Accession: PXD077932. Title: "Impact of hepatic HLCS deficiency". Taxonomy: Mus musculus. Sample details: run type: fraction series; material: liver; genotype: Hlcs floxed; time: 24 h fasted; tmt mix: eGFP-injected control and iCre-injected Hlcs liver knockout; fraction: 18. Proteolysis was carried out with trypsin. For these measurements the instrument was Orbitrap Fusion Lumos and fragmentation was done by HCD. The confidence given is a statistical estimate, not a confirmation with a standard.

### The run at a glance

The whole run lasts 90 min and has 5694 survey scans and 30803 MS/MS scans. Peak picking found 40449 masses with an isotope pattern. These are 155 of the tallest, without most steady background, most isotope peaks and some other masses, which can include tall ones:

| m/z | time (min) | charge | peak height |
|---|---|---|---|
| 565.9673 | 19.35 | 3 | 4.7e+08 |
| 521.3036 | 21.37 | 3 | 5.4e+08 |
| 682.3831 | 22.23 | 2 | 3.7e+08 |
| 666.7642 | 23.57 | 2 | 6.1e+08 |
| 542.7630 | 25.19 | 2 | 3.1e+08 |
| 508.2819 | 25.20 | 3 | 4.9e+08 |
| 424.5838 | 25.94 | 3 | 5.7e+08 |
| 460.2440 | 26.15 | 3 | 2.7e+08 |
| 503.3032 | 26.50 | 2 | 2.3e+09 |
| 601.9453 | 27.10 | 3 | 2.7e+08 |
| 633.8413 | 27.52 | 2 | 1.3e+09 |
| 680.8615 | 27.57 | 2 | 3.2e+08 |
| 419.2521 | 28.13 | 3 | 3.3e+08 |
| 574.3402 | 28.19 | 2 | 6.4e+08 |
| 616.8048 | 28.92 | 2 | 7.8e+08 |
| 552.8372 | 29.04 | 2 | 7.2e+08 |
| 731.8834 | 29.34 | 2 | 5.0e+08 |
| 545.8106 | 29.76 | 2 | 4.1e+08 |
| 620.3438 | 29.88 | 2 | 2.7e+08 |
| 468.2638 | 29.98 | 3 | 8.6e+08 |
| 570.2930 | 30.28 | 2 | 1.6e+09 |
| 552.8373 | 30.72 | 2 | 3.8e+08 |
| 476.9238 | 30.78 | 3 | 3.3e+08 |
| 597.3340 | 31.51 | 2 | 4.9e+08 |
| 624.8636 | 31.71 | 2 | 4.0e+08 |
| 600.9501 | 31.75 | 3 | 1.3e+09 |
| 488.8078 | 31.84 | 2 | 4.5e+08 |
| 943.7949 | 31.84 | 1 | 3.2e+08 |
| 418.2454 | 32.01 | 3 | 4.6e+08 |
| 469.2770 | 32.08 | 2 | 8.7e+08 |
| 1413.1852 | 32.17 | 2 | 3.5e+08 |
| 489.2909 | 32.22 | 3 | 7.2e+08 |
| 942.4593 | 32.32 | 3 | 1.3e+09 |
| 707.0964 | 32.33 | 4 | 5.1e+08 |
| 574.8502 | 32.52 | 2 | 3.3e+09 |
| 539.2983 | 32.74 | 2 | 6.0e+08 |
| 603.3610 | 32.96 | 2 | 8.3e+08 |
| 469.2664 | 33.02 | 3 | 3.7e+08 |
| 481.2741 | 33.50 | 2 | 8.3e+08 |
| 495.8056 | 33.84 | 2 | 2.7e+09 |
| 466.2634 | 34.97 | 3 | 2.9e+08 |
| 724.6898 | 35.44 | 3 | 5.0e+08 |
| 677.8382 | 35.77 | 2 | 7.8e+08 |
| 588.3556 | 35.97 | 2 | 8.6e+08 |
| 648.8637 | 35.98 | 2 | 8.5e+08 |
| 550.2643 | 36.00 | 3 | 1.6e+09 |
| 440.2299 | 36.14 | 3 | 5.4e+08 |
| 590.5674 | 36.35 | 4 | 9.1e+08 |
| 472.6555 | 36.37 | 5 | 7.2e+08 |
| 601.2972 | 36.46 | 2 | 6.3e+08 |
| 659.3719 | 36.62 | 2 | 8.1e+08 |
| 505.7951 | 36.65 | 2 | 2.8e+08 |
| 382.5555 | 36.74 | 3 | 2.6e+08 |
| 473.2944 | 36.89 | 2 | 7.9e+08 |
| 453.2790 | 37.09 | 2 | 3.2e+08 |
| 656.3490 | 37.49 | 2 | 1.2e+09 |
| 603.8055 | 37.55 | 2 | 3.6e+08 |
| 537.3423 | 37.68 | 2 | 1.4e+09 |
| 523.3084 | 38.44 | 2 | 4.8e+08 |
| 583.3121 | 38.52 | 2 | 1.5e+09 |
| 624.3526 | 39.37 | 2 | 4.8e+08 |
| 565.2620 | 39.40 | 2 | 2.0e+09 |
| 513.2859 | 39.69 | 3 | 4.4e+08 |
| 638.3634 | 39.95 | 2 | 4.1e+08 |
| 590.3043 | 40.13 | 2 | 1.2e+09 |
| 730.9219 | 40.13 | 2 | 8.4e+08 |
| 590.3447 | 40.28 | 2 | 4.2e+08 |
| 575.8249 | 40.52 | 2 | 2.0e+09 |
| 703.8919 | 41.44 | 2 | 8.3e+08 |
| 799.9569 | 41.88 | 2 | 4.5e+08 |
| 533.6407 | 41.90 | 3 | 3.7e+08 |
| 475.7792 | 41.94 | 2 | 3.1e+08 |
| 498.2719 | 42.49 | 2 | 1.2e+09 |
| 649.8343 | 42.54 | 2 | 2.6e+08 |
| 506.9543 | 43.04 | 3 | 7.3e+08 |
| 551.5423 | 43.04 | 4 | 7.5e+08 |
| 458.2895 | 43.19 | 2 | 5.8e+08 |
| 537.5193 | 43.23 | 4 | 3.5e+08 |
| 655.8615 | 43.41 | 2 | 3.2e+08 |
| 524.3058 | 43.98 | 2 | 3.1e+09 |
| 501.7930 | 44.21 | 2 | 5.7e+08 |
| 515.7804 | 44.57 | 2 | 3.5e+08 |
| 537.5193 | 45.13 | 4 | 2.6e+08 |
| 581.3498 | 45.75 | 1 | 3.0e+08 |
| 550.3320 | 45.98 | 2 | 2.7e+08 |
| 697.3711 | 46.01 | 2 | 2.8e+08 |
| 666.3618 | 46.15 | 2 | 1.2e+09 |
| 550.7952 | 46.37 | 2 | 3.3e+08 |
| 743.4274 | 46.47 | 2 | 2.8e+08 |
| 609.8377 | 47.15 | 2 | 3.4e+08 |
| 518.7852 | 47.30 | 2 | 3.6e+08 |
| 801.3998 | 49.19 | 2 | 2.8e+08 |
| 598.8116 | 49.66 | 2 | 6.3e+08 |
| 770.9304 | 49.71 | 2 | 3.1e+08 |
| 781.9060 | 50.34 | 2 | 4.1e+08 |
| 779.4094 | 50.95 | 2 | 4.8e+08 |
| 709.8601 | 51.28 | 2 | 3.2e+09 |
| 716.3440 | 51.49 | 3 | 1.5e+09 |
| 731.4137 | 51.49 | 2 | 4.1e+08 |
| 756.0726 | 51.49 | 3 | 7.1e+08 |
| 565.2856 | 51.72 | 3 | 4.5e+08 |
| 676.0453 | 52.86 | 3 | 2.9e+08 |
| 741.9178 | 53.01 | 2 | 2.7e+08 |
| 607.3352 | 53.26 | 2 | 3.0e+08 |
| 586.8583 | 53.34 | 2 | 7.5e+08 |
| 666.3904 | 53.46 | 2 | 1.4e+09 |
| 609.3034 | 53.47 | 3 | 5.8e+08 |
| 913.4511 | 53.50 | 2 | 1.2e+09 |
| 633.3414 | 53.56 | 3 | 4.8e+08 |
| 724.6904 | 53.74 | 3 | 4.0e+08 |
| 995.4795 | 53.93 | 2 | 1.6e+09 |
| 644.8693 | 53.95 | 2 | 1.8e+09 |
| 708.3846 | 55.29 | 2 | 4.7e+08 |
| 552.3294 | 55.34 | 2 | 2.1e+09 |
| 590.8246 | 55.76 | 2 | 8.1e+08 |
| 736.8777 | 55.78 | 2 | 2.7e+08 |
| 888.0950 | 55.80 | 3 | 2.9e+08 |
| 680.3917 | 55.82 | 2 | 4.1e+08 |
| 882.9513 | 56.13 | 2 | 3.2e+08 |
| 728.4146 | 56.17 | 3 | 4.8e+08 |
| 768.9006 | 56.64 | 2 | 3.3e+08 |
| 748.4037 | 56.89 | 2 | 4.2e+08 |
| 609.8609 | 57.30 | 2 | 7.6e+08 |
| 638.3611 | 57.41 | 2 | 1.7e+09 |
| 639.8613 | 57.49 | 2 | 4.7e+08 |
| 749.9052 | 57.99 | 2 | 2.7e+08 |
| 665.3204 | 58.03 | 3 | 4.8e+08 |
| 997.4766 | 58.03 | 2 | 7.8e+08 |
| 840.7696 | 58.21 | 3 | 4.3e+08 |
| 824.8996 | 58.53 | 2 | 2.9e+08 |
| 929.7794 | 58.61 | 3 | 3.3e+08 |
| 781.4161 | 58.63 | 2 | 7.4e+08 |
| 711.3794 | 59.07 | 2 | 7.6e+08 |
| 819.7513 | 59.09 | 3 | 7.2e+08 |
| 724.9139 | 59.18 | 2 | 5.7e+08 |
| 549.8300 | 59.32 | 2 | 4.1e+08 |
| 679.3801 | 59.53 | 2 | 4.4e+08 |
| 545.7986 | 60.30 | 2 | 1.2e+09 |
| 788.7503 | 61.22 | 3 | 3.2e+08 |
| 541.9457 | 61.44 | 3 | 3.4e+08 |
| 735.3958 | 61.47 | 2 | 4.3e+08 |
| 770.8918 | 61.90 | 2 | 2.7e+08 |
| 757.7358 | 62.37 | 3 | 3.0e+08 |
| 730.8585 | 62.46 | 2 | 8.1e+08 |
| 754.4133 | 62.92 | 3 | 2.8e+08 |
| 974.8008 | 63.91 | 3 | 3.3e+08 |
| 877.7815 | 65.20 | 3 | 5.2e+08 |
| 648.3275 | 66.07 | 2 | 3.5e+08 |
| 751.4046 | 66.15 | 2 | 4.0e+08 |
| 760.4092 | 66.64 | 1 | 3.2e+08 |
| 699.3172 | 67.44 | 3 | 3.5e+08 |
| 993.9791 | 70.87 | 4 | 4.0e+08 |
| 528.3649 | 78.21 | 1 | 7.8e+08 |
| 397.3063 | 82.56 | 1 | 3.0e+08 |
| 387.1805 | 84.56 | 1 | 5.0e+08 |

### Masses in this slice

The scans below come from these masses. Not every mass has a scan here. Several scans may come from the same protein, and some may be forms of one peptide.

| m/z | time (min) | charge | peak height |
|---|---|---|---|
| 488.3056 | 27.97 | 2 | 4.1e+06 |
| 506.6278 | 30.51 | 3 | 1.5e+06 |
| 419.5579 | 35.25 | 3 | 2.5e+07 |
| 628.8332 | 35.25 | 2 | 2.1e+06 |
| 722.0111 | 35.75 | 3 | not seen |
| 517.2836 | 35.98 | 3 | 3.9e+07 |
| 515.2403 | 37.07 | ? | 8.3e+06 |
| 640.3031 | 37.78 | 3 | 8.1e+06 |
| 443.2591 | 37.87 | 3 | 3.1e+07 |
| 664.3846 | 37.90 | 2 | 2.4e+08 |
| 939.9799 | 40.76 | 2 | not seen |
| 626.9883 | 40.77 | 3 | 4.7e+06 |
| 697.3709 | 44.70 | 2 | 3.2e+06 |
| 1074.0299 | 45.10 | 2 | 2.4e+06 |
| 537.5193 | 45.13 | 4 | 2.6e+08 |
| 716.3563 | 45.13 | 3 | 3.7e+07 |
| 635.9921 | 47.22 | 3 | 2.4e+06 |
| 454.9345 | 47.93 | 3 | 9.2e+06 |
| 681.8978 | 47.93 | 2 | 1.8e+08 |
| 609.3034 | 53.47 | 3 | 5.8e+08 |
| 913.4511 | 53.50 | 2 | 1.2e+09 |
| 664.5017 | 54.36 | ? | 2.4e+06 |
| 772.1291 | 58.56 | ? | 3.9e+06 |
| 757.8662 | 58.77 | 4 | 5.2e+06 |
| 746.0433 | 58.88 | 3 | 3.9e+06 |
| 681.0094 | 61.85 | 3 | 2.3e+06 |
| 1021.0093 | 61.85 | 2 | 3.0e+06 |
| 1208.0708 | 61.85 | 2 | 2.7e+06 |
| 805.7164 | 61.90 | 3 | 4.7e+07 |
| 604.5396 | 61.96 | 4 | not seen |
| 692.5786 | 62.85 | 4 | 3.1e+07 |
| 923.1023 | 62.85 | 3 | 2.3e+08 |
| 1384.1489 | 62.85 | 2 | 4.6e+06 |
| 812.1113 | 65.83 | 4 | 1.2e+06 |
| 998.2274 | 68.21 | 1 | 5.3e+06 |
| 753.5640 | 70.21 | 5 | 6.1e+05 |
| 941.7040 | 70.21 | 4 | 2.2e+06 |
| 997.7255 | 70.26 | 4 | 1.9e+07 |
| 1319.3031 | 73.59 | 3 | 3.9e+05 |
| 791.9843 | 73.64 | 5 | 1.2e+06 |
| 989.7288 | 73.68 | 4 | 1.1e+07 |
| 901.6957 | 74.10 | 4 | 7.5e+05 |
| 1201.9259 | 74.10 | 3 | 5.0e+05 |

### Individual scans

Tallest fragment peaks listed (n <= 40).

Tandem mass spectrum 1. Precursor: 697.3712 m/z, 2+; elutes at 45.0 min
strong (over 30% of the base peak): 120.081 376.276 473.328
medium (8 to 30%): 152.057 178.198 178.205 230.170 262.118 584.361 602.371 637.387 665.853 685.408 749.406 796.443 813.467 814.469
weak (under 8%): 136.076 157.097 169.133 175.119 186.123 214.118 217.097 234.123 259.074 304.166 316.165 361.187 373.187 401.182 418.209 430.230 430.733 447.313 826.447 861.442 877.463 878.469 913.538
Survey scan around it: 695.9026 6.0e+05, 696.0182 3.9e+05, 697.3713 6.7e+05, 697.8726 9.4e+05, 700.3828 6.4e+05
Assignment: GVFNVQM(ox)EPK(tmt) - 99%
Source protein: Eukaryotic translation initiation factor 2 subunit 1 (Eif2s1, Q6ZWX6)
Peak annotations:
ion	m/z
y1	376.276
y2	473.328
y3	602.371
y4	749.406
y5	877.463
b2	157.097
b3	304.166
b4	418.209
y3-H2O	584.361
y4-CH4SO	685.408
y5-CH4SO	813.467
y5-H2O++	430.230
b4-NH3	401.182
internal NV-CO	186.123
internal NV	214.118
internal FN-CO	234.123
internal FN	262.118
internal VFN	361.187
immonium F	120.081
tag ion	230.170
y5-H2O++ isotope	430.733

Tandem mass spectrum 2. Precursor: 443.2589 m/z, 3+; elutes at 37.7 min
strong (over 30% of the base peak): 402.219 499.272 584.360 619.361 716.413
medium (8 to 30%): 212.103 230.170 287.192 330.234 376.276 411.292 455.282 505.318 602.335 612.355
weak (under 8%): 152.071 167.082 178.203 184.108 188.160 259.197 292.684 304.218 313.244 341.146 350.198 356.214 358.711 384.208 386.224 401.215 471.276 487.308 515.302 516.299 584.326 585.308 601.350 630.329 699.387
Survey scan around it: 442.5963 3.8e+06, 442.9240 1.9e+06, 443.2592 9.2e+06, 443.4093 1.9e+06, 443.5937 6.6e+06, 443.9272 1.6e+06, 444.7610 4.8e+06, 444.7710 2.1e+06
Assignment: (tmt)-GDPIPNEK(tmt) - 99%
Source protein: Murinoglobulin-1 (Mug1, P28665)
Peak annotations:
ion	m/z
y1	376.276
y2	505.318
y3	619.361
y4	716.413
y4++	358.711
b1	287.192
b2	402.219
b3	499.272
b4	612.355
y2-H2O	487.308
y3-H2O	601.350
y3-NH3	602.335
y4-NH3	699.387
y4-NH3++	350.198
b2-H2O	384.208
a1	259.197
a3	471.276
a4	584.360
internal PN-CO	184.108
internal PN	212.103
internal PNE	341.146
tag ion	230.170

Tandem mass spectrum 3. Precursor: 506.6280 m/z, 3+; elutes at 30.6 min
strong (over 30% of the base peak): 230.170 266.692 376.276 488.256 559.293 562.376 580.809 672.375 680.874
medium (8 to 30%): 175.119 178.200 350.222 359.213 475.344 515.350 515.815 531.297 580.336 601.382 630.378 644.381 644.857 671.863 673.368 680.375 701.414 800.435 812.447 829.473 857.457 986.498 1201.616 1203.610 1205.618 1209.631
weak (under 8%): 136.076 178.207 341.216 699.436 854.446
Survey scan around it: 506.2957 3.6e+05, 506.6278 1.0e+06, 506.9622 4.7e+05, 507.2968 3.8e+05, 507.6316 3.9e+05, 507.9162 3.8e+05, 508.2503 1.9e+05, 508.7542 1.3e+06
Assignment: (tmt)-EEALQADRK(tmt) - 99%
Source protein: E3 ubiquitin-protein ligase UBR4 (Ubr4, A2AN08)
Peak annotations:
ion	m/z
y1	376.276
y2++	266.692
y7++	515.815
y8++	580.336
b1	359.213
b2	488.256
b3	559.293
b4	672.375
b5	800.435
b7	986.498
y2-NH3	515.350
y3-NH3	630.378
y4-NH3	701.414
y5-NH3	829.473
b6-NH3	854.446
a3	531.297
a4	644.381
tag ion	230.170

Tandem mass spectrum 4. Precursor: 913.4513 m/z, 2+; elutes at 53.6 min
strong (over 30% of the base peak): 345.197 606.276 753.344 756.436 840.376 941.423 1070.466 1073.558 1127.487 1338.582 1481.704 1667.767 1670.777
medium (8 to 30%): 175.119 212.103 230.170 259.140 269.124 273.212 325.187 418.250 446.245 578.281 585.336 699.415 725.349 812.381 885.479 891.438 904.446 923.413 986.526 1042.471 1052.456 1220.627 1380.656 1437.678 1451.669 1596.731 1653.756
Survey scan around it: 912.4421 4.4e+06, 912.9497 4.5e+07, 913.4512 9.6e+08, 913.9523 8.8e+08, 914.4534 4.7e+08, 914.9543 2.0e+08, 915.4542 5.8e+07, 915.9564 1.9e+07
Assignment: (tmt)-DTC(cam)FSTEGPNLVTR - 99%
Source protein: Albumin (Alb, P07724)
Peak annotations:
ion	m/z
y1	175.119
y6	699.415
y7	756.436
y8	885.479
y9	986.526
y10	1073.558
y11	1220.627
y12	1380.656
y13	1481.704
b1	345.197
b2	446.245
b3	606.276
b4	753.344
b5	840.376
b6	941.423
b7	1070.466
b8	1127.487
b10	1338.582
b11	1451.669
y2-NH3	259.140
y5-NH3	585.336
b6-H2O	923.413
b7-H2O	1052.456
a2	418.250
a3	578.281
a4	725.349
a5	812.381
a7	1042.471
precursor-H2O++	904.446
internal PN	212.103
internal GPN	269.124
internal PNL	325.187
tag ion	230.170

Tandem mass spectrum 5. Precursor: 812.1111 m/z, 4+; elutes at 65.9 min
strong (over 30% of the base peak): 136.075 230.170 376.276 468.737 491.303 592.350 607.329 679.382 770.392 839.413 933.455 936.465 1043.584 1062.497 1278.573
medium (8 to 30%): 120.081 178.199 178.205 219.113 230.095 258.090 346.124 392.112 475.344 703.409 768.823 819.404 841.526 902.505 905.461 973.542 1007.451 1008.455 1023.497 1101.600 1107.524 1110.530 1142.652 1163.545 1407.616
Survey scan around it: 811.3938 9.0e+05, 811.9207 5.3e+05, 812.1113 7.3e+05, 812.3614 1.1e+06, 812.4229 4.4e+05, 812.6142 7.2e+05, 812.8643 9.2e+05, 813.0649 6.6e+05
Assignment: (tmt)-VYDYYETDEM(ox)AFAEYSSPC(cam)STDK(tmt) - 99%
Source protein: Murinoglobulin-1 (Mug1, P28665)
Peak annotations:
ion	m/z
y1	376.276
y2	491.303
y3	592.350
y4	679.382
y5	839.413
y6	936.465
y6++	468.737
y7	1023.497
y8	1110.530
b3	607.329
b4	770.392
b5	933.455
b6	1062.497
b7	1163.545
b8	1278.573
b9	1407.616
a5	905.461
internal AF	219.113
internal PC(cam)-CO	230.095
internal PC(cam)	258.090
internal ETD	346.124
internal DEM(ox)	392.112
immonium F	120.081
immonium Y	136.075
tag ion	230.170

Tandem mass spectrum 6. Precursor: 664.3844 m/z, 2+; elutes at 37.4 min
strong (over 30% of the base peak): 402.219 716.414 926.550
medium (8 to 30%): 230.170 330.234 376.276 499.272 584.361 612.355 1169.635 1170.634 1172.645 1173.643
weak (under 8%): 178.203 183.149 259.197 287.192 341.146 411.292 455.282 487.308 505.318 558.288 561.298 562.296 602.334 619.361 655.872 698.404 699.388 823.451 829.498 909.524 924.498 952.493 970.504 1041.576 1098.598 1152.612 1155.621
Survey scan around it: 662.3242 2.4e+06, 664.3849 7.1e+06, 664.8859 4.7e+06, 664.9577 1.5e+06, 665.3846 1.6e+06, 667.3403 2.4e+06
Same neutral mass as scan 2, in a different charge state and at about the same time. The peaks in common include scan 2's b1, b2, b3, b4, y1, y2, y3 and y4.
Assignment: (tmt)-GDPIPNEK(tmt) - 99%
Source protein: Murinoglobulin-1 (Mug1, P28665)
Peak annotations:
ion	m/z
y1	376.276
y2	505.318
y3	619.361
y4	716.414
y5	829.498
y6	926.550
y7	1041.576
b1	287.192
b2	402.219
b3	499.272
b4	612.355
b6	823.451
b7	952.493
y2-H2O	487.308
y3-NH3	602.334
y4-H2O	698.404
y4-NH3	699.388
y6-NH3	909.524
a1	259.197
a4	584.361
a7	924.498
precursor-NH3++	655.872
internal PNE	341.146
tag ion	230.170

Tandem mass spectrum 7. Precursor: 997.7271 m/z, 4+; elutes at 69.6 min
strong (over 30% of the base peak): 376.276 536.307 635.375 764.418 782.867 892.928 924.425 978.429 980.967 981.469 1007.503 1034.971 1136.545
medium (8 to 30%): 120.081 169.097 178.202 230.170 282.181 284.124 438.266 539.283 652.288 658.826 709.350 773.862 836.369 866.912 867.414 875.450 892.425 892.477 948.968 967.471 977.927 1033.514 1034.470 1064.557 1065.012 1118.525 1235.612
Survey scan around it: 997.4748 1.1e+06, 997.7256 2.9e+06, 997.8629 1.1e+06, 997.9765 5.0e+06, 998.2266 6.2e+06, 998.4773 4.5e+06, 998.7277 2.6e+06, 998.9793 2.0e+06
Assignment: (tmt)-AHC(cam)LSEVEH(ox)DTM(ox)PADLPAIAADFVEDQEVC(cam)K(tmt) - 30%
Source protein: Albumin (Alb, P07724), if the peptide is right
Peak annotations:
ion	m/z
y1	376.276
y2	536.307
y3	635.375
y4	764.418
y5	892.477
y6	1007.503
y7	1136.545
y8	1235.612
b2	438.266
b12++	836.369
b15++	977.927
b15+++	652.288
b16++	1034.470
b18++	1118.525
y5-NH3	875.450
internal PA	169.097
internal LPA	282.181
internal PAD	284.124
internal PAIAAD	539.283
immonium F	120.081
tag ion	230.170
b15++ isotope	978.429
b16++ isotope	1034.971

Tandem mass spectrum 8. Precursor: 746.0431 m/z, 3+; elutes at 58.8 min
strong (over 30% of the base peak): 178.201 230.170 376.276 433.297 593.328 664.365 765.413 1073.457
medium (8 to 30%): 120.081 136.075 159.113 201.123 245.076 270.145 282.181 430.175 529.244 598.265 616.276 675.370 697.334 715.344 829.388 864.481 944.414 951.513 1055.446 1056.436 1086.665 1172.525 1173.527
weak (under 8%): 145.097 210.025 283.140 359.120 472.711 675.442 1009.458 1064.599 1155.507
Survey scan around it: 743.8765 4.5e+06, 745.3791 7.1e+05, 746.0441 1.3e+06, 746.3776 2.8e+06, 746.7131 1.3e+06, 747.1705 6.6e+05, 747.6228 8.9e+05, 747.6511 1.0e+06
Assignment: VPNAM(ox)SVNDEVLSVTAC(cam)GK(tmt) - 95%
Source protein: Murinoglobulin-1 (Mug1, P28665)
Peak annotations:
ion	m/z
y1	376.276
y2	433.297
y3	593.328
y4	664.365
y5	765.413
y6	864.481
y7	951.513
y8	1064.599
b5	529.244
b6	616.276
b7	715.344
b8	829.388
b9	944.414
b10	1073.457
b11	1172.525
b6-H2O	598.265
b7-H2O	697.334
b10-CH4SO	1009.458
b10-H2O	1055.446
b10-NH3	1056.436
b11-NH3	1155.507
internal LS	201.123
internal DE	245.076
internal PNA	283.140
internal NDE	359.120
internal PNAM(ox)	430.175
tag ion	230.170
b11 isotope	1173.527

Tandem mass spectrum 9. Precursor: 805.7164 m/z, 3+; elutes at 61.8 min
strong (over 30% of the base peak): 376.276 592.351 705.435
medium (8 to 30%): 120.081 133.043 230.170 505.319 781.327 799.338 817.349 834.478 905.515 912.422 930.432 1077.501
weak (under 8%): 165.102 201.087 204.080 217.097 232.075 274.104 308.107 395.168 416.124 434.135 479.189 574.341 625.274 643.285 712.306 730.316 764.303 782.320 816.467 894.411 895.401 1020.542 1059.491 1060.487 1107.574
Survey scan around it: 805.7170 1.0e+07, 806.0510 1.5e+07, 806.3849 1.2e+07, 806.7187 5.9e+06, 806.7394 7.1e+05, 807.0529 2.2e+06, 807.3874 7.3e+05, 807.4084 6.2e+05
Assignment: QEHTFSSLFC(cam)ASDAEISEK(tmt) - 99%
Source protein: Murinoglobulin-1 (Mug1, P28665)
Peak annotations:
ion	m/z
y1	376.276
y2	505.319
y3	592.351
y4	705.435
y5	834.478
y6	905.515
y7	1020.542
y8	1107.574
b3	395.168
b5	643.285
b6	730.316
b7	817.349
b8	930.432
b9	1077.501
y3-H2O	574.341
y5-H2O	816.467
b4-NH3	479.189
b5-H2O	625.274
b6-H2O	712.306
b7-H2O	799.338
b8-H2O	912.422
b9-H2O	1059.491
internal AE	201.087
internal C(cam)A-CO	204.080
internal C(cam)A	232.075
internal ASD	274.104
internal FC(cam)	308.107
internal C(cam)ASD	434.135
immonium F	120.081
immonium C(cam)	133.043
tag ion	230.170
b9-H2O isotope	1060.487

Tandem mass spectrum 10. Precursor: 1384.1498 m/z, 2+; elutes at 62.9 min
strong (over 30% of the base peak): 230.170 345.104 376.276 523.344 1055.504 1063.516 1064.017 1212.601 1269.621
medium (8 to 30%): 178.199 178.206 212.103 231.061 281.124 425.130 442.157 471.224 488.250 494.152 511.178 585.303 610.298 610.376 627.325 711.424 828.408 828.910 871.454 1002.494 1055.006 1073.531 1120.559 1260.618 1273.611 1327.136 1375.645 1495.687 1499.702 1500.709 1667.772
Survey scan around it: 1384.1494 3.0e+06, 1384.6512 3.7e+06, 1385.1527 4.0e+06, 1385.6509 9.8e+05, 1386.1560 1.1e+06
Assignment: DDNPSLPPFERPEAEAMC(cam)TSFK(tmt) - 99%
Source protein: Albumin (Alb, P07724)
Peak annotations:
ion	m/z
y1	376.276
y2	523.344
y3	610.376
y4	711.424
y5	871.454
y6	1002.494
y7	1073.531
y9	1273.611
y11	1499.702
y12++	828.408
y16++	1063.516
b2	231.061
b3	345.104
b4	442.157
y16-NH3++	1055.006
y20-NH3++	1260.618
b4-NH3	425.130
b5-H2O	511.178
precursor-NH3++	1375.645
internal NP	212.103
internal PPFE	471.224
internal PPFER	627.325
tag ion	230.170
y12++ isotope	828.910
y16-NH3++ isotope	1055.504
y11 isotope	1500.709

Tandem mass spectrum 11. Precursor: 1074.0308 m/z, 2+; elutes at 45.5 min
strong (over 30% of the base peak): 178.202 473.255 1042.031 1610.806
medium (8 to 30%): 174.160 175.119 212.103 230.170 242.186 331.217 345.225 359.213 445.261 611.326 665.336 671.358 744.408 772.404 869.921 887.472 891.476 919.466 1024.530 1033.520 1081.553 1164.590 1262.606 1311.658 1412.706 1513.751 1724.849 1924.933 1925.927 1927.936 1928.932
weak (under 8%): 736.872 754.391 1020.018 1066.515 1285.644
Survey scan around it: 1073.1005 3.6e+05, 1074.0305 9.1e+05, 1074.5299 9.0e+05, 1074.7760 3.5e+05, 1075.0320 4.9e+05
Assignment: (tmt)-ENPTTFM(ox)GHYLHEVAR - 99%
Source protein: Albumin (Alb, P07724)
Peak annotations:
ion	m/z
y1	175.119
y3	345.225
y5	611.326
y7	887.472
y8	1024.530
y9	1081.553
b1	359.213
b2	473.255
b4	671.358
b5	772.404
b6	919.466
b7	1066.515
y10-CH4SO	1164.590
y11-CH4SO	1311.658
y12-CH4SO	1412.706
y13-CH4SO	1513.751
y14-CH4SO	1610.806
y15-CH4SO	1724.849
b5-H2O	754.391
a1	331.217
a2	445.261
a5	744.408
a6	891.476
precursor-CH4SO++	1042.031
tag ion	230.170

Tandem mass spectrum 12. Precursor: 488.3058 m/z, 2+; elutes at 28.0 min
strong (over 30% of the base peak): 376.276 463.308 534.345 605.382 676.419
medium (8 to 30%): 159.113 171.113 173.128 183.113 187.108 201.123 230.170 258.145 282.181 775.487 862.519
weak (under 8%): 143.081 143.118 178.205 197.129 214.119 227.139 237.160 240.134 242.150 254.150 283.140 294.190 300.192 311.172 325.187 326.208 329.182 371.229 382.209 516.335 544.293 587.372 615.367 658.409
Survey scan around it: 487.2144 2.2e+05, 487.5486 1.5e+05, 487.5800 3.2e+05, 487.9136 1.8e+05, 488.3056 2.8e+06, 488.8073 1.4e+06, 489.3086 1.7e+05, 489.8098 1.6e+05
Assignment: ISVAAASK(tmt) - 99%
Source protein: Proteasome subunit beta type-5 (Psmb5, O55234)
Peak annotations:
ion	m/z
y1	376.276
y2	463.308
y3	534.345
y4	605.382
y5	676.419
y6	775.487
y7	862.519
b2	201.123
b3	300.192
b4	371.229
y3-H2O	516.335
y4-H2O	587.372
y4-H2O++	294.190
y5-H2O	658.409
b2-H2O	183.113
b3-H2O	282.181
a2	173.128
internal AA	143.081
internal VA-CO	143.118
internal SV-CO	159.113
internal VA	171.113
internal SV	187.108
internal AAA	214.119
internal SVA-H2O	240.134
internal VAA	242.150
internal SVA	258.145
internal SVAA	329.182
tag ion	230.170

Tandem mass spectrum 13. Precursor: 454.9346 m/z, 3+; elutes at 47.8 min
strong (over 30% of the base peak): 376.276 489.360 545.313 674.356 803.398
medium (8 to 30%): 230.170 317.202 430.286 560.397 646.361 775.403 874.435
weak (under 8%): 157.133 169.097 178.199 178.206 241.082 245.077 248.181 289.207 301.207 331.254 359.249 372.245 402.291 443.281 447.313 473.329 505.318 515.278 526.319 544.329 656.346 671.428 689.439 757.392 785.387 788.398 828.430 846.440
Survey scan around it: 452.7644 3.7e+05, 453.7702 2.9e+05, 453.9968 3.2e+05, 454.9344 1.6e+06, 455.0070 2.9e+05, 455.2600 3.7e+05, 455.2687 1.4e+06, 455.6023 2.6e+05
Assignment: (tmt)-SLDEEAIK(tmt) - 99%
Source protein: Murinoglobulin-1 (Mug1, P28665) (or a close relative)
Peak annotations:
ion	m/z
y1	376.276
y2	489.360
y3	560.397
y4	689.439
b1	317.202
b2	430.286
b3	545.313
b4	674.356
b5	803.398
b6	874.435
y1-NH3	359.249
y4-H2O	671.428
b4-H2O	656.346
b5-H2O	785.387
a1	289.207
a2	402.291
a4	646.361
a5	775.403
a6	846.440
internal DE	245.077
tag ion	230.170

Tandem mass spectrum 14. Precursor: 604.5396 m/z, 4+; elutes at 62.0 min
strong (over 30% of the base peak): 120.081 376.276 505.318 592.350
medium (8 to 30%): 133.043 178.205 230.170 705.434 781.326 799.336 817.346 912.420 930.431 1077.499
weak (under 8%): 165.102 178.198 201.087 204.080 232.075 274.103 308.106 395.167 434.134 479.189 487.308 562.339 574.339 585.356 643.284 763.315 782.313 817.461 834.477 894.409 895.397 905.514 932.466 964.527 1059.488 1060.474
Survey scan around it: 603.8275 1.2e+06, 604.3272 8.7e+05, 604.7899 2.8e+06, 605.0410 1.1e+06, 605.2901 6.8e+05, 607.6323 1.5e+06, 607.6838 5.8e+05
Same neutral mass as scan 9, at another charge and at about the same time. Shared peaks include that scan's b8, b9, y1, y2, y3, y4, y5 and y6.
Assignment: QEHTFSSLFC(cam)ASDAEISEK(tmt) - 99%
Source protein: Murinoglobulin-1 (Mug1, P28665)
Peak annotations:
ion	m/z
y1	376.276
y2	505.318
y3	592.350
y4	705.434
y5	834.477
y6	905.514
b3	395.167
b5	643.284
b7	817.346
b8	930.431
b9	1077.499
y2-H2O	487.308
y3-H2O	574.339
b4-NH3	479.189
b7-H2O	799.336
b8-H2O	912.420
b9-H2O	1059.488
b9-NH3	1060.474
internal AE	201.087
internal C(cam)A-CO	204.080
internal C(cam)A	232.075
internal ASD	274.103
internal FC(cam)	308.106
internal C(cam)ASD	434.134
immonium F	120.081
immonium C(cam)	133.043
tag ion	230.170

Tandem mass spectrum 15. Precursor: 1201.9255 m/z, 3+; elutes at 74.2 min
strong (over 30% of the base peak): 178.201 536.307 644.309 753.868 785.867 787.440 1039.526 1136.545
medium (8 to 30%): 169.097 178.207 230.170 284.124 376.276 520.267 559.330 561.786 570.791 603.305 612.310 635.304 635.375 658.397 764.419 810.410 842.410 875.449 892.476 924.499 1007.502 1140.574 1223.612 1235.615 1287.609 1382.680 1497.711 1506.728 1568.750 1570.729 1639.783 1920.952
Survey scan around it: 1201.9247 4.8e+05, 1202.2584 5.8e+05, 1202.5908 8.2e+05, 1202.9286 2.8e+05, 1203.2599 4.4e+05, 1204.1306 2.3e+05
Assignment: (tmt)-LSEVEHDTM(ox)PADLPAIAADFVEDQEVC(cam)K(tmt) - 99%
Source protein: Albumin (Alb, P07724)
Peak annotations:
ion	m/z
y1	376.276
y2	536.307
y3	635.375
y4	764.419
y5	892.476
y6	1007.502
y7	1136.545
y8	1235.615
y9	1382.680
y10	1497.711
y11	1568.750
y12	1639.783
y15	1920.952
b3	559.330
b4	658.397
b5	787.440
b6	924.499
b7	1039.526
b7++	520.267
b8	1140.574
b8++	570.791
b9	1287.609
b9++	644.309
b12	1570.729
b12++	785.867
b13++	842.410
y5-NH3	875.449
b8-H2O++	561.786
b9-CH4SO	1223.612
b9-H2O++	635.304
b12-CH4SO	1506.728
internal PA	169.097
internal PAD	284.124
tag ion	230.170

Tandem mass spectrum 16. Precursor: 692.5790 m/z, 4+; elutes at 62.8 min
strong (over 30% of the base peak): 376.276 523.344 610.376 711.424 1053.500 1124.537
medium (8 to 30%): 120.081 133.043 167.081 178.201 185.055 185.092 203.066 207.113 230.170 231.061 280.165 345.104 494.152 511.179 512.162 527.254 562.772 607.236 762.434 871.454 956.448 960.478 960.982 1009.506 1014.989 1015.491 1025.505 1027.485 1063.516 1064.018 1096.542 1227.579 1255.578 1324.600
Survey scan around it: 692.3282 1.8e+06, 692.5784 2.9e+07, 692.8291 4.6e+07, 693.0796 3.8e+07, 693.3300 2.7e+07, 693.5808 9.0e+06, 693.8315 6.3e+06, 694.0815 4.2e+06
Same neutral mass as scan 10, at another charge and at about the same time. The peaks in common include scan 10's b2, b3, y1, y2, y3, y4, y5 and y16++.
Assignment: DDNPSLPPFERPEAEAMC(cam)TSFK(tmt) - 90%
Source protein: Albumin (Alb, P07724)
Peak annotations:
ion	m/z
y1	376.276
y2	523.344
y3	610.376
y4	711.424
y5	871.454
y15++	1014.989
y16++	1063.516
b2	231.061
b3	345.104
b5-H2O	511.179
b5-NH3	512.162
a2	203.066
internal PS-H2O	167.081
internal PS	185.092
immonium F	120.081
immonium C(cam)	133.043
tag ion	230.170
y16++ isotope	1064.018

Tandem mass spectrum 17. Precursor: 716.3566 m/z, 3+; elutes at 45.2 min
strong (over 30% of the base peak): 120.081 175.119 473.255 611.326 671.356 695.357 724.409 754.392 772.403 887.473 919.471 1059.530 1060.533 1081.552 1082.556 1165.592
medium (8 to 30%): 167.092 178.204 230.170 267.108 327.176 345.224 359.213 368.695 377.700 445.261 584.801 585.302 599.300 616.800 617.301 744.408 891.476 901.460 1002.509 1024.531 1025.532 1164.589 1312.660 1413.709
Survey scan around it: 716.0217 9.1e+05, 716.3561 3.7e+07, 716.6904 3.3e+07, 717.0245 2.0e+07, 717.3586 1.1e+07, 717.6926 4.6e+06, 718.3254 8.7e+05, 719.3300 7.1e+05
The same neutral mass as scan 11, at another charge and at about the same time. The peaks in common include that scan's b5, b6, y1, y3, y5, y7, y8 and y9.
Assignment: (tmt)-ENPTTFM(ox)GHYLHEVAR - 99%
Source protein: Albumin (Alb, P07724)
Peak annotations:
ion	m/z
y1	175.119
y3	345.224
y5	611.326
y6	724.409
y7	887.473
y8	1024.531
y9	1081.552
b1	359.213
b2	473.255
b4	671.356
b5	772.403
b6	919.471
y10-CH4SO	1164.589
b5-H2O	754.392
b6-H2O	901.460
b7-CH4SO	1002.509
b8-CH4SO	1059.530
a2	445.261
a5	744.408
a6	891.476
internal HE	267.108
immonium F	120.081
tag ion	230.170
y8 isotope	1025.532
b8-CH4SO isotope	1060.533
y9 isotope	1082.556
y10-CH4SO isotope	1165.592

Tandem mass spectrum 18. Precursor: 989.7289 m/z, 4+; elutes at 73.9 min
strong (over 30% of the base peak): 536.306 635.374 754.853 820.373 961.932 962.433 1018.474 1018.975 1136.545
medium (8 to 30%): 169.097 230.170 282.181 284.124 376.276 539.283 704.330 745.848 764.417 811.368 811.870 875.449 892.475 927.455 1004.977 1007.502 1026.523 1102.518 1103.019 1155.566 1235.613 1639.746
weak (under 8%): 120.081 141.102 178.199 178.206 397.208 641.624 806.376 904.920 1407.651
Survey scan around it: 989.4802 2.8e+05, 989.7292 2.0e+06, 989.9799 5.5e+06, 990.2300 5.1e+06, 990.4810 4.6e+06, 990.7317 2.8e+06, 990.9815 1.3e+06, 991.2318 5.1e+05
Compared with scan 15, this peptide measures about 352.13 Da heavier. Recurring here: that scan's y1, y2, y3, y4, y5, y6, y7 and y8. Moved by the same mass, divided by the ion's charge: scan 15's b9 to 1639.746 (b12 here), b9++ to 820.373 (b12++ here), b12++ to 961.932 (b15++ here), b13++ to 1018.474 (b16++ here).
Assignment: (tmt)-AHC(cam)LSEVEHDTMPADLPAIAADFVEDQEVC(cam)K(tmt) - 99%
Source protein: Albumin (Alb, P07724)
Peak annotations:
ion	m/z
y1	376.276
y2	536.306
y3	635.374
y4	764.417
y5	892.475
y6	1007.502
y7	1136.545
y8	1235.613
b6	927.455
b7	1026.523
b8	1155.566
b10	1407.651
b10++	704.330
b11++	754.853
b12	1639.746
b12++	820.373
b15++	961.932
b15+++	641.624
b16++	1018.474
b18++	1102.518
y5-NH3	875.449
b11-H2O++	745.848
b12-H2O++	811.368
internal PA-CO	141.102
internal PA	169.097
internal LPA	282.181
internal PAD	284.124
internal PADL	397.208
internal PAIAAD	539.283
immonium F	120.081
tag ion	230.170
b12-H2O++ isotope	811.870
b15++ isotope	962.433
b16++ isotope	1018.975
b18++ isotope	1103.019

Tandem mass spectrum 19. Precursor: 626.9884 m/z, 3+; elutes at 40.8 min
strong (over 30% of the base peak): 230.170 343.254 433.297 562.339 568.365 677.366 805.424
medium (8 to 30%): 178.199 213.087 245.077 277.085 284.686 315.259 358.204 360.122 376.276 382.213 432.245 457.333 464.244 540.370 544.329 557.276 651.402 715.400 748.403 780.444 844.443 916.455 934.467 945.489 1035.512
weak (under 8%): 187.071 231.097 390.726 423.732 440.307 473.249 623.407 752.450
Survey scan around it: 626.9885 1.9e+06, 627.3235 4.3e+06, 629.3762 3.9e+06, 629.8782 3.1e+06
Assignment: (tmt)-LPQM(ox)ETEGADEGK(tmt) - 99%
Source protein: E3 ubiquitin-protein ligase UBR4 (Ubr4, A2AN08)
Peak annotations:
ion	m/z
y1	376.276
y2	433.297
y3	562.339
y4	677.366
y5	748.403
y6	805.424
y7	934.467
y8	1035.512
b1	343.254
b2	440.307
b3	568.365
b4	715.400
b5	844.443
b6	945.489
y3-H2O	544.329
y7-H2O	916.455
b4-CH4SO	651.402
b5-CH4SO	780.444
a1	315.259
a3	540.370
internal EG	187.071
internal ET-H2O	213.087
internal ET	231.097
internal DE	245.077
internal M(ox)E	277.085
tag ion	230.170

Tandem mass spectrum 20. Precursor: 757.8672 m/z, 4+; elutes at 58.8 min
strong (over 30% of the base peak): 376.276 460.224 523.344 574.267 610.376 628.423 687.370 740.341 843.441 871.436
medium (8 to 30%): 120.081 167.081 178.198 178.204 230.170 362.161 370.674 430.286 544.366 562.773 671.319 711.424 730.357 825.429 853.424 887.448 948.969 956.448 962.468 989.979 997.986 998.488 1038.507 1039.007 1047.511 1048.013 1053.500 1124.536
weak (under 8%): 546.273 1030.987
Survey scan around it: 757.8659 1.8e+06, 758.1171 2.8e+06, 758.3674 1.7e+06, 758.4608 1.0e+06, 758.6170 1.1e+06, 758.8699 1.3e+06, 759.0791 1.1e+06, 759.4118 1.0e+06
Against scan 16, this peptide measures about 261.15 Da heavier. The peaks in common include scan 16's y1, y2, y3 and y4.
Assignment: (tmt)-DDNPSLPPFERPEAEAM(diox)C(cam)TSFK(tmt) - 90%
Source protein: Albumin (Alb, P07724)
Peak annotations:
ion	m/z
y1	376.276
y2	523.344
y3	610.376
y4	711.424
y15++	1030.987
b2	460.224
b3	574.267
b4	671.319
b6	871.436
b15++	962.468
b16++	997.986
b5-H2O	740.341
b6-H2O	853.424
a3	546.273
a6	843.441
immonium F	120.081
tag ion	230.170
b16++ isotope	998.488

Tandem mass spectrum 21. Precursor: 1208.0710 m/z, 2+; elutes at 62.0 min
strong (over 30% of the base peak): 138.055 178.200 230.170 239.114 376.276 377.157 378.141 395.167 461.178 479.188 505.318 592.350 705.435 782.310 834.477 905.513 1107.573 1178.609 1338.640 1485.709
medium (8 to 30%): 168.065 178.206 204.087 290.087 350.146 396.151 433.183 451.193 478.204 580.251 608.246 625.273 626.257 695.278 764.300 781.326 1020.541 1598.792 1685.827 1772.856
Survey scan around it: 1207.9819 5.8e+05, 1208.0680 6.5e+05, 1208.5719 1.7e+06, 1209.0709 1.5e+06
Same neutral mass as scan 9, at another charge and at about the same time. Shared peaks include scan 9's y1, y2, y3, y4, y5, y6, y7 and y8.
Assignment: QEHTFSSLFC(cam)ASDAEISEK(tmt) - 99%
Source protein: Murinoglobulin-1 (Mug1, P28665)
Peak annotations:
ion	m/z
y1	376.276
y2	505.318
y3	592.350
y4	705.435
y5	834.477
y6	905.513
y7	1020.541
y8	1107.573
y9	1178.609
y10	1338.640
y11	1485.709
y12	1598.792
y13	1685.827
y14	1772.856
b3	395.167
b3-H2O	377.157
b3-NH3	378.141
b4-H2O	478.204
b4-NH3	479.188
b5-H2O	625.273
b5-NH3	626.257
internal HT	239.114
tag ion	230.170

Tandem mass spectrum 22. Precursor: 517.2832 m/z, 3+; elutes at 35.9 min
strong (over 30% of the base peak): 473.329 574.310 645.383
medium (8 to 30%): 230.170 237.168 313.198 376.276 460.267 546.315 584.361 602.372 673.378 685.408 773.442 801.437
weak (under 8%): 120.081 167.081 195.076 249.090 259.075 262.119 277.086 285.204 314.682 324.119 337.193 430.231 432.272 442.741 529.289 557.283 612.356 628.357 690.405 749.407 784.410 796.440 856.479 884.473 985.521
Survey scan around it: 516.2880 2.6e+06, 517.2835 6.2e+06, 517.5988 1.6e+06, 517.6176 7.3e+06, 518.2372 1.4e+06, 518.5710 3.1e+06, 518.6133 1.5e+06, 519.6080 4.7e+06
Against scan 1, the neutral mass is about 156.10 Da heavier. The peaks in common include scan 1's y1, y2, y3 and y4. Moved by the same mass: scan 1's b2 to 313.198 (b3 here), b3 to 460.267 (b4 here), b4 to 574.310 (b5 here).
Assignment: RGVFNVQM(ox)EPK(tmt) - 99%
Source protein: Eukaryotic translation initiation factor 2 subunit 1 (Eif2s1, Q6ZWX6)
Peak annotations:
ion	m/z
y1	376.276
y2	473.329
y2++	237.168
y3	602.372
y4	749.407
b3	313.198
b4	460.267
b5	574.310
b6	673.378
b6++	337.193
b7	801.437
y3-H2O	584.361
y4-CH4SO	685.408
y5-H2O++	430.231
b5-NH3	557.283
b7-NH3	784.410
b8-CH4SO	884.473
a3	285.204
a4	432.272
a5	546.315
a6	645.383
a7	773.442
internal M(ox)E-CO	249.090
internal M(ox)E-H2O	259.075
internal FN	262.119
internal M(ox)E	277.086
immonium F	120.081
tag ion	230.170

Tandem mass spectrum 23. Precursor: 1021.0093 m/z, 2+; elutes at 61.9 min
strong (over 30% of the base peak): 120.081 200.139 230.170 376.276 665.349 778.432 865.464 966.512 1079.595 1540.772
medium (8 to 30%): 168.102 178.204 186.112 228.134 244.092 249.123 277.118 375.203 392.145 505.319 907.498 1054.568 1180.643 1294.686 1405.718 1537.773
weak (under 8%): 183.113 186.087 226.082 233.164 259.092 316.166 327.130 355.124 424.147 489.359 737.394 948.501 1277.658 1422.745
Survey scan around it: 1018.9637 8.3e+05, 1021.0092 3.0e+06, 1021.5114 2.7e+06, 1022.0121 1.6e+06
Assignment: NLFEDQNTLTSIC(cam)EK(tmt) - 99%
Source protein: Exportin-2 (Cse1l, Q9ERK4)
Peak annotations:
ion	m/z
y1	376.276
y2	505.319
y3	665.349
y4	778.432
y5	865.464
y6	966.512
y7	1079.595
y8	1180.643
y9	1294.686
y10	1422.745
y11	1537.773
b2	228.134
b3	375.203
y6-H2O	948.501
y9-NH3	1277.658
y10-NH3	1405.718
a2	200.139
internal DQ	244.092
internal FE-CO	249.123
internal FE	277.118
internal FED	392.145
immonium F	120.081
tag ion	230.170

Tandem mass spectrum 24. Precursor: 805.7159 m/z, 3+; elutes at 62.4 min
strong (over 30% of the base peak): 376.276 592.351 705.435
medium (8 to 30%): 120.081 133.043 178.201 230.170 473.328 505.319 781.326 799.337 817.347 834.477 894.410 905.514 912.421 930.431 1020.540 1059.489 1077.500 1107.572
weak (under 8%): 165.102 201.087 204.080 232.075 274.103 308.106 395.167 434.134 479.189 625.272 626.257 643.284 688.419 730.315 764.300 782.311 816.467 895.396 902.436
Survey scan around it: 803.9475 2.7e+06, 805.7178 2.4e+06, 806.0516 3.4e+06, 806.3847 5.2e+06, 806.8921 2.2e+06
Same precursor as scan 9. Recurring here: scan 9's y1, y2, y3, y4, y5, y6, y7 and y8.
Assignment: QEHTFSSLFC(cam)ASDAEISEK(tmt) - 99%
Source protein: Murinoglobulin-1 (Mug1, P28665)
Peak annotations:
ion	m/z
y1	376.276
y2	505.319
y3	592.351
y4	705.435
y5	834.477
y6	905.514
y7	1020.540
y8	1107.572
b3	395.167
b5	643.284
b6	730.315
b7	817.347
b8	930.431
b9	1077.500
y5-H2O	816.467
b4-NH3	479.189
b5-H2O	625.272
b5-NH3	626.257
b7-H2O	799.337
b8-H2O	912.421
b9-H2O	1059.489
a8	902.436
internal AE	201.087
internal C(cam)A-CO	204.080
internal C(cam)A	232.075
internal ASD	274.103
internal FC(cam)	308.106
internal C(cam)ASD	434.134
immonium F	120.081
immonium C(cam)	133.043
tag ion	230.170

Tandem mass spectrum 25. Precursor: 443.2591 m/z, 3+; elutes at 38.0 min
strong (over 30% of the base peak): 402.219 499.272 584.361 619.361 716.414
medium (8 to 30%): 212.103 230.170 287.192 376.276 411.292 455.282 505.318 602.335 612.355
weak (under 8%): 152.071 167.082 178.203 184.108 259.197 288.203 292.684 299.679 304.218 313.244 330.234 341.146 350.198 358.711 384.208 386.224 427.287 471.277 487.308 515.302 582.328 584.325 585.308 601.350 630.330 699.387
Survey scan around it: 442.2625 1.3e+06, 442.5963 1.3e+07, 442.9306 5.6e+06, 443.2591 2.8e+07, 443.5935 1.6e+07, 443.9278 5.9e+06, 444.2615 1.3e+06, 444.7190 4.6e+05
The same precursor as scan 2 and at about the same time. The peaks in common include scan 2's b2, b3, b4, y1, y2, y3, y4 and y4++.
Assignment: (tmt)-GDPIPNEK(tmt) - 99%
Source protein: Murinoglobulin-1 (Mug1, P28665)
Peak annotations:
ion	m/z
y1	376.276
y2	505.318
y3	619.361
y4	716.414
y4++	358.711
b1	287.192
b2	402.219
b3	499.272
b4	612.355
y2-H2O	487.308
y3-H2O	601.350
y3-NH3	602.335
y4-NH3	699.387
y4-NH3++	350.198
b2-H2O	384.208
a1	259.197
a3	471.277
a4	584.361
internal PN-CO	184.108
internal PN	212.103
internal PNE	341.146
tag ion	230.170

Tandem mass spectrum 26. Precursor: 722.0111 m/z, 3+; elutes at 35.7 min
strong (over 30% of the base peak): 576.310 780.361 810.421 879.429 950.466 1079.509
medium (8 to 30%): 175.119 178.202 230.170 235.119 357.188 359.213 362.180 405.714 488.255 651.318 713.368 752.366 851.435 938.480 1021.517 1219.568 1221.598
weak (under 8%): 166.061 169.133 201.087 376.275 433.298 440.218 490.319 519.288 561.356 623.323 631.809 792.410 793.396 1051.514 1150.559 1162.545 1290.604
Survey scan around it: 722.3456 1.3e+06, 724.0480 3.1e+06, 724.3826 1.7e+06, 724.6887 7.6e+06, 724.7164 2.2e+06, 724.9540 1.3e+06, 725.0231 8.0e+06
Assignment: (tmt)-EEYEVAEM(ox)GAPHGSASVR - 99%
Source protein: Interferon-induced transmembrane protein 3 (Ifitm3, Q9CQW9)
Peak annotations:
ion	m/z
y1	175.119
y5	519.288
y6	576.310
y7	713.368
y7++	357.188
y8	810.421
y8++	405.714
y10	938.480
b1	359.213
b2	488.255
b3	651.318
b4	780.361
b5	879.429
b6	950.466
b7	1079.509
y8-H2O	792.410
y8-NH3	793.396
y11-CH4SO	1021.517
y12-CH4SO	1150.559
y13-CH4SO	1221.598
b8-CH4SO	1162.545
b9-CH4SO	1219.568
b10-CH4SO	1290.604
a3	623.323
a4	752.366
a5	851.435
a7	1051.514
internal AE	201.087
internal PH	235.119
tag ion	230.170

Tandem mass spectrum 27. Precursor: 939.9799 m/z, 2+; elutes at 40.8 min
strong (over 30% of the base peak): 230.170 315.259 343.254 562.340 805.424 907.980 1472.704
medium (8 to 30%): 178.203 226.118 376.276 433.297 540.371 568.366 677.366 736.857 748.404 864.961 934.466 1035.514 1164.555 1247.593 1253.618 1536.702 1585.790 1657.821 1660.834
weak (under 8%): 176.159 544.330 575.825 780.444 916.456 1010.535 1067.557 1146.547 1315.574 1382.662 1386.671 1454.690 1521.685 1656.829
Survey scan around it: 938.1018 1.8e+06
The same neutral mass as scan 19, at another charge and at about the same time. Shared peaks include that scan's y1, y2, y3, y4, y5, y6, y7 and y8.
Assignment: (tmt)-LPQM(ox)ETEGADEGK(tmt) - 99%
Source protein: E3 ubiquitin-protein ligase UBR4 (Ubr4, A2AN08)
Peak annotations:
ion	m/z
y1	376.276
y2	433.297
y3	562.340
y4	677.366
y5	748.404
y6	805.424
y7	934.466
y8	1035.514
y9	1164.555
y12	1536.702
b1	343.254
b3	568.366
y3-H2O	544.330
y7-H2O	916.456
y9-H2O	1146.547
y10-CH4SO	1247.593
y12-CH4SO	1472.704
b5-CH4SO	780.444
b7-CH4SO	1010.535
b8-CH4SO	1067.557
b10-CH4SO	1253.618
b11-CH4SO	1382.662
a1	315.259
a3	540.371
precursor-CH4SO++	907.980
internal PQ	226.118
tag ion	230.170

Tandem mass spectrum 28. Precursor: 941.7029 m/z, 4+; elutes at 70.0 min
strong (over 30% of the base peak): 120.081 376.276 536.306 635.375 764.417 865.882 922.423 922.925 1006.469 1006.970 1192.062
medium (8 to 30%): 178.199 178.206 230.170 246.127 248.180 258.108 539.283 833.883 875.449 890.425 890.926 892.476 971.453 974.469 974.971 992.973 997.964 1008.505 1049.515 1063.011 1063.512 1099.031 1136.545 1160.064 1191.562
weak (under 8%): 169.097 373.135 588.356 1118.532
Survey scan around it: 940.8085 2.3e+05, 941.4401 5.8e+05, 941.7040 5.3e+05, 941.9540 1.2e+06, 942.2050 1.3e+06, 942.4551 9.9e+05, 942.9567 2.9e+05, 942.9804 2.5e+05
Against scan 15, the neutral mass is about 160.03 Da heavier. Recurring here: scan 15's y1, y2, y3, y4, y5 and y7. Shifted by that mass, divided by the ion's charge: that scan's b12++ to 865.882 (b13++ here), b13++ to 922.423 (b14++ here).
Assignment: (tmt)-C(cam)LSEVEHDTM(ox)PADLPAIAADFVEDQEVC(cam)K(tmt) - 85%
Source protein: Albumin (Alb, P07724)
Peak annotations:
ion	m/z
y1	376.276
y2	536.306
y3	635.375
y4	764.417
y5	892.476
y7	1136.545
b13++	865.882
b14++	922.423
b16++	1006.469
b17++	1063.011
b20++	1191.562
y5-NH3	875.449
y7-H2O	1118.532
internal PA	169.097
internal QE	258.108
internal EDQ	373.135
internal PAIAAD	539.283
immonium F	120.081
tag ion	230.170
b14++ isotope	922.925
b16++ isotope	1006.970
b17++ isotope	1063.512
b20++ isotope	1192.062

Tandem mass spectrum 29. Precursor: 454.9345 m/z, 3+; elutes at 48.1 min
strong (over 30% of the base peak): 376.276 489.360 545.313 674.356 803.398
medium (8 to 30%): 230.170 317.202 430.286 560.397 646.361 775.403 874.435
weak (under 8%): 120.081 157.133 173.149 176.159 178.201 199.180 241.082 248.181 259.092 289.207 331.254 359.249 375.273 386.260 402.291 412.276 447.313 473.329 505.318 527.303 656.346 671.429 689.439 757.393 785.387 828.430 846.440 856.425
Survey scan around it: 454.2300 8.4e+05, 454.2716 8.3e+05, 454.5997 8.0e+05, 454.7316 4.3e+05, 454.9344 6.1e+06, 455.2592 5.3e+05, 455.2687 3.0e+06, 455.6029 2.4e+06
Same precursor as scan 13 and at about the same time. Shared peaks include that scan's b3, b4, b5, b6, y1, y2, y3 and y4.
Assignment: (tmt)-SLDEEAIK(tmt) - 99%
Source protein: Murinoglobulin-1 (Mug1, P28665) (or a close relative)
Peak annotations:
ion	m/z
y1	376.276
y2	489.360
y3	560.397
y4	689.439
b1	317.202
b2	430.286
b3	545.313
b4	674.356
b5	803.398
b6	874.435
y1-NH3	359.249
y4-H2O	671.429
b2-H2O	412.276
b3-H2O	527.303
b4-H2O	656.346
b5-H2O	785.387
b6-H2O	856.425
a1	289.207
a2	402.291
a4	646.361
a5	775.403
a6	846.440
internal EE-H2O	241.082
internal EE	259.092
tag ion	230.170

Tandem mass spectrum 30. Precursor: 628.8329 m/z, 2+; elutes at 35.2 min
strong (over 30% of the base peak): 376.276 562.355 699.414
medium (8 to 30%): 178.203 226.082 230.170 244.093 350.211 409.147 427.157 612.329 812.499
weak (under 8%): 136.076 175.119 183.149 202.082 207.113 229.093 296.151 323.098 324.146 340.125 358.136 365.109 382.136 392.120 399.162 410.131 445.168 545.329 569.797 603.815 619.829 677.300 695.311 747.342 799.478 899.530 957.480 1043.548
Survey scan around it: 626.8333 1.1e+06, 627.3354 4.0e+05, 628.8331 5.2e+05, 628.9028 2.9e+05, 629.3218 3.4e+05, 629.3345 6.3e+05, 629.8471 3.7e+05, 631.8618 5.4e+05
Assignment: ENNSIHWK(tmt) - 99%
Source protein: Murinoglobulin-1 (Mug1, P28665)
Peak annotations:
ion	m/z
y1	376.276
y2	562.355
y3	699.414
y4	812.499
y5	899.530
b2	244.093
b3	358.136
b4	445.168
b6	695.311
y2-NH3	545.329
b2-H2O	226.082
b3-H2O	340.125
b4-H2O	427.157
b6-H2O	677.300
precursor-H2O++	619.829
internal NS	202.082
internal NN	229.093
internal HW-CO	296.151
internal HW	324.146
tag ion	230.170

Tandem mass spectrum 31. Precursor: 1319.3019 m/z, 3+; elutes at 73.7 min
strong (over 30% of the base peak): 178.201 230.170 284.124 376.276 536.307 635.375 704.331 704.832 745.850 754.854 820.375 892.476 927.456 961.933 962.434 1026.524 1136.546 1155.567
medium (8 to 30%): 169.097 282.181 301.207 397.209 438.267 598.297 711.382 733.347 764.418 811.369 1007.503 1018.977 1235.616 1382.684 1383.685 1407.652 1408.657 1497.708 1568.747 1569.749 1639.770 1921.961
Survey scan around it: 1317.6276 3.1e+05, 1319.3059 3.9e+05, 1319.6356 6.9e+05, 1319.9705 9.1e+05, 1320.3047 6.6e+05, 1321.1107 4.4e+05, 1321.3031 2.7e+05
The same neutral mass as scan 18, at another charge and at about the same time. Recurring here: scan 18's y1, y2, y3, y4, y5, y6, y7 and y8.
Assignment: (tmt)-AHC(cam)LSEVEHDTMPADLPAIAADFVEDQEVC(cam)K(tmt) - 99%
Source protein: Albumin (Alb, P07724)
Peak annotations:
ion	m/z
y1	376.276
y2	536.307
y3	635.375
y4	764.418
y5	892.476
y6	1007.503
y7	1136.546
y8	1235.616
y9	1382.684
y10	1497.708
y11	1568.747
b1	301.207
b2	438.267
b3	598.297
b4	711.382
b6	927.456
b7	1026.524
b8	1155.567
b10	1407.652
b10++	704.331
b11++	754.854
b12++	820.375
b15++	961.933
b11-H2O++	745.850
b12-H2O++	811.369
internal PA	169.097
internal LPA	282.181
internal PAD	284.124
internal PADL	397.209
tag ion	230.170
b10++ isotope	704.832
b15++ isotope	962.434
y9 isotope	1383.685
b10 isotope	1408.657
y11 isotope	1569.749

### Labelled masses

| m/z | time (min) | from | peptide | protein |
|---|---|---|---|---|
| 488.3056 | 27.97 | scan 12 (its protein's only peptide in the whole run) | ISVAAASK(tmt) | Psmb5 (rests on one peptide) |
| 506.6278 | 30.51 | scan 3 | (tmt)-EEALQADRK(tmt) | Ubr4 |
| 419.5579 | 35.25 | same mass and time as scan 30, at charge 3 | ENNSIHWK(tmt) | Mug1 |
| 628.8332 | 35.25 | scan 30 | ENNSIHWK(tmt) | Mug1 |
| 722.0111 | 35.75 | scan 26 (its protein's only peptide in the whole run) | (tmt)-EEYEVAEM(ox)GAPHGSASVR | Ifitm3 (rests on one peptide) |
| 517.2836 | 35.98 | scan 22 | RGVFNVQM(ox)EPK(tmt) | Eif2s1 |
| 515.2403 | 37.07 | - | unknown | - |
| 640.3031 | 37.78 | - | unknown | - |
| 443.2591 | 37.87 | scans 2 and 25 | (tmt)-GDPIPNEK(tmt) | Mug1 |
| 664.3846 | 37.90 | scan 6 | (tmt)-GDPIPNEK(tmt) | Mug1 |
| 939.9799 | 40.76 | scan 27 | (tmt)-LPQM(ox)ETEGADEGK(tmt) | Ubr4 |
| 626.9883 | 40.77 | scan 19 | (tmt)-LPQM(ox)ETEGADEGK(tmt) | Ubr4 |
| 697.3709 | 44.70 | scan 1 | GVFNVQM(ox)EPK(tmt) | Eif2s1 |
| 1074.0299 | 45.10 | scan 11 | (tmt)-ENPTTFM(ox)GHYLHEVAR | Alb |
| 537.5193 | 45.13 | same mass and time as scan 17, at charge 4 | (tmt)-ENPTTFM(ox)GHYLHEVAR | Alb |
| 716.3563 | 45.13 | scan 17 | (tmt)-ENPTTFM(ox)GHYLHEVAR | Alb |
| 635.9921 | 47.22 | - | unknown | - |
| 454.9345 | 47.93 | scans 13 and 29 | (tmt)-SLDEEAIK(tmt) | Mug1 (or a close relative) |
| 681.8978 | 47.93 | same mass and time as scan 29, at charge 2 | (tmt)-SLDEEAIK(tmt) | Mug1 (or a close relative) |
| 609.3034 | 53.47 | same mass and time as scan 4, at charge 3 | (tmt)-DTC(cam)FSTEGPNLVTR | Alb |
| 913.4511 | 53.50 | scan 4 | (tmt)-DTC(cam)FSTEGPNLVTR | Alb |
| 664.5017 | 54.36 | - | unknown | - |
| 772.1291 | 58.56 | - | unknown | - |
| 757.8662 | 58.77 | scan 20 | (tmt)-DDNPSLPPFERPEAEAM(diox)C(cam)TSFK(tmt) | Alb |
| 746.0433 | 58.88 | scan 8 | VPNAM(ox)SVNDEVLSVTAC(cam)GK(tmt) | Mug1 |
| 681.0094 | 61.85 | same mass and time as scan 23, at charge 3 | NLFEDQNTLTSIC(cam)EK(tmt) | Cse1l |
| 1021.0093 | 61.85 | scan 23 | NLFEDQNTLTSIC(cam)EK(tmt) | Cse1l |
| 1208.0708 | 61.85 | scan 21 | QEHTFSSLFC(cam)ASDAEISEK(tmt) | Mug1 |
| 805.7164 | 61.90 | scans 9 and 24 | QEHTFSSLFC(cam)ASDAEISEK(tmt) | Mug1 |
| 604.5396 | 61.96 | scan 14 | QEHTFSSLFC(cam)ASDAEISEK(tmt) | Mug1 |
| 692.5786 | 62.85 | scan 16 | DDNPSLPPFERPEAEAMC(cam)TSFK(tmt) | Alb |
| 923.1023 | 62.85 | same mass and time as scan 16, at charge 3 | DDNPSLPPFERPEAEAMC(cam)TSFK(tmt) | Alb |
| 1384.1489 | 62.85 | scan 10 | DDNPSLPPFERPEAEAMC(cam)TSFK(tmt) | Alb |
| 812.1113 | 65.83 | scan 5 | (tmt)-VYDYYETDEM(ox)AFAEYSSPC(cam)STDK(tmt) | Mug1 |
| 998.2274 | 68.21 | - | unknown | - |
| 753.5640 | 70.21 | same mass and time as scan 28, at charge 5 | (tmt)-C(cam)LSEVEHDTM(ox)PADLPAIAADFVEDQEVC(cam)K(tmt) | Alb |
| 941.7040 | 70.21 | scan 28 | (tmt)-C(cam)LSEVEHDTM(ox)PADLPAIAADFVEDQEVC(cam)K(tmt) | Alb |
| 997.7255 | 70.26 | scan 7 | (tmt)-AHC(cam)LSEVEH(ox)DTM(ox)PADLPAIAADFVEDQEVC(cam)K(tmt) (only a guess) | Alb, if the peptide is right |
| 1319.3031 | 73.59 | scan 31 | (tmt)-AHC(cam)LSEVEHDTMPADLPAIAADFVEDQEVC(cam)K(tmt) | Alb |
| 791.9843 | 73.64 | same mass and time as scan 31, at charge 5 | (tmt)-AHC(cam)LSEVEHDTMPADLPAIAADFVEDQEVC(cam)K(tmt) | Alb |
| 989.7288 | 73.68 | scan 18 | (tmt)-AHC(cam)LSEVEHDTMPADLPAIAADFVEDQEVC(cam)K(tmt) | Alb |
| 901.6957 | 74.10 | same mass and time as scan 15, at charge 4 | (tmt)-LSEVEHDTM(ox)PADLPAIAADFVEDQEVC(cam)K(tmt) | Alb |
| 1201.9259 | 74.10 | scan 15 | (tmt)-LSEVEHDTM(ox)PADLPAIAADFVEDQEVC(cam)K(tmt) | Alb |

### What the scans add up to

- Scans 1 and 22: 2 peptides of Eukaryotic translation initiation factor 2 subunit 1 (Eif2s1, Q6ZWX6). These scans cover residues 266-276 of its 315 residues.
- Scans 2, 5, 6, 8, 9, 13, 14, 21, 24, 25, 29 and 30: 6 peptides of Murinoglobulin-1 (Mug1, P28665). These scans cover residues 235-253, 366-373, 914-932, 1171-1186 and 1451-1473 of its 1476 residues. 1 of the peptides could also come from a close relative.
- Scans 3, 19 and 27: 2 peptides of E3 ubiquitin-protein ligase UBR4 (Ubr4, A2AN08). These scans cover residues 2390-2398 and 2594-2606 of its 5180 residues.
- Scans 4, 10, 11, 15, 16, 17, 18, 20, 28 and 31: 6 peptides of Albumin (Alb, P07724). These scans cover residues 131-168, 311-341 and 589-602 of its 608 residues. Scan 7 may belong here too.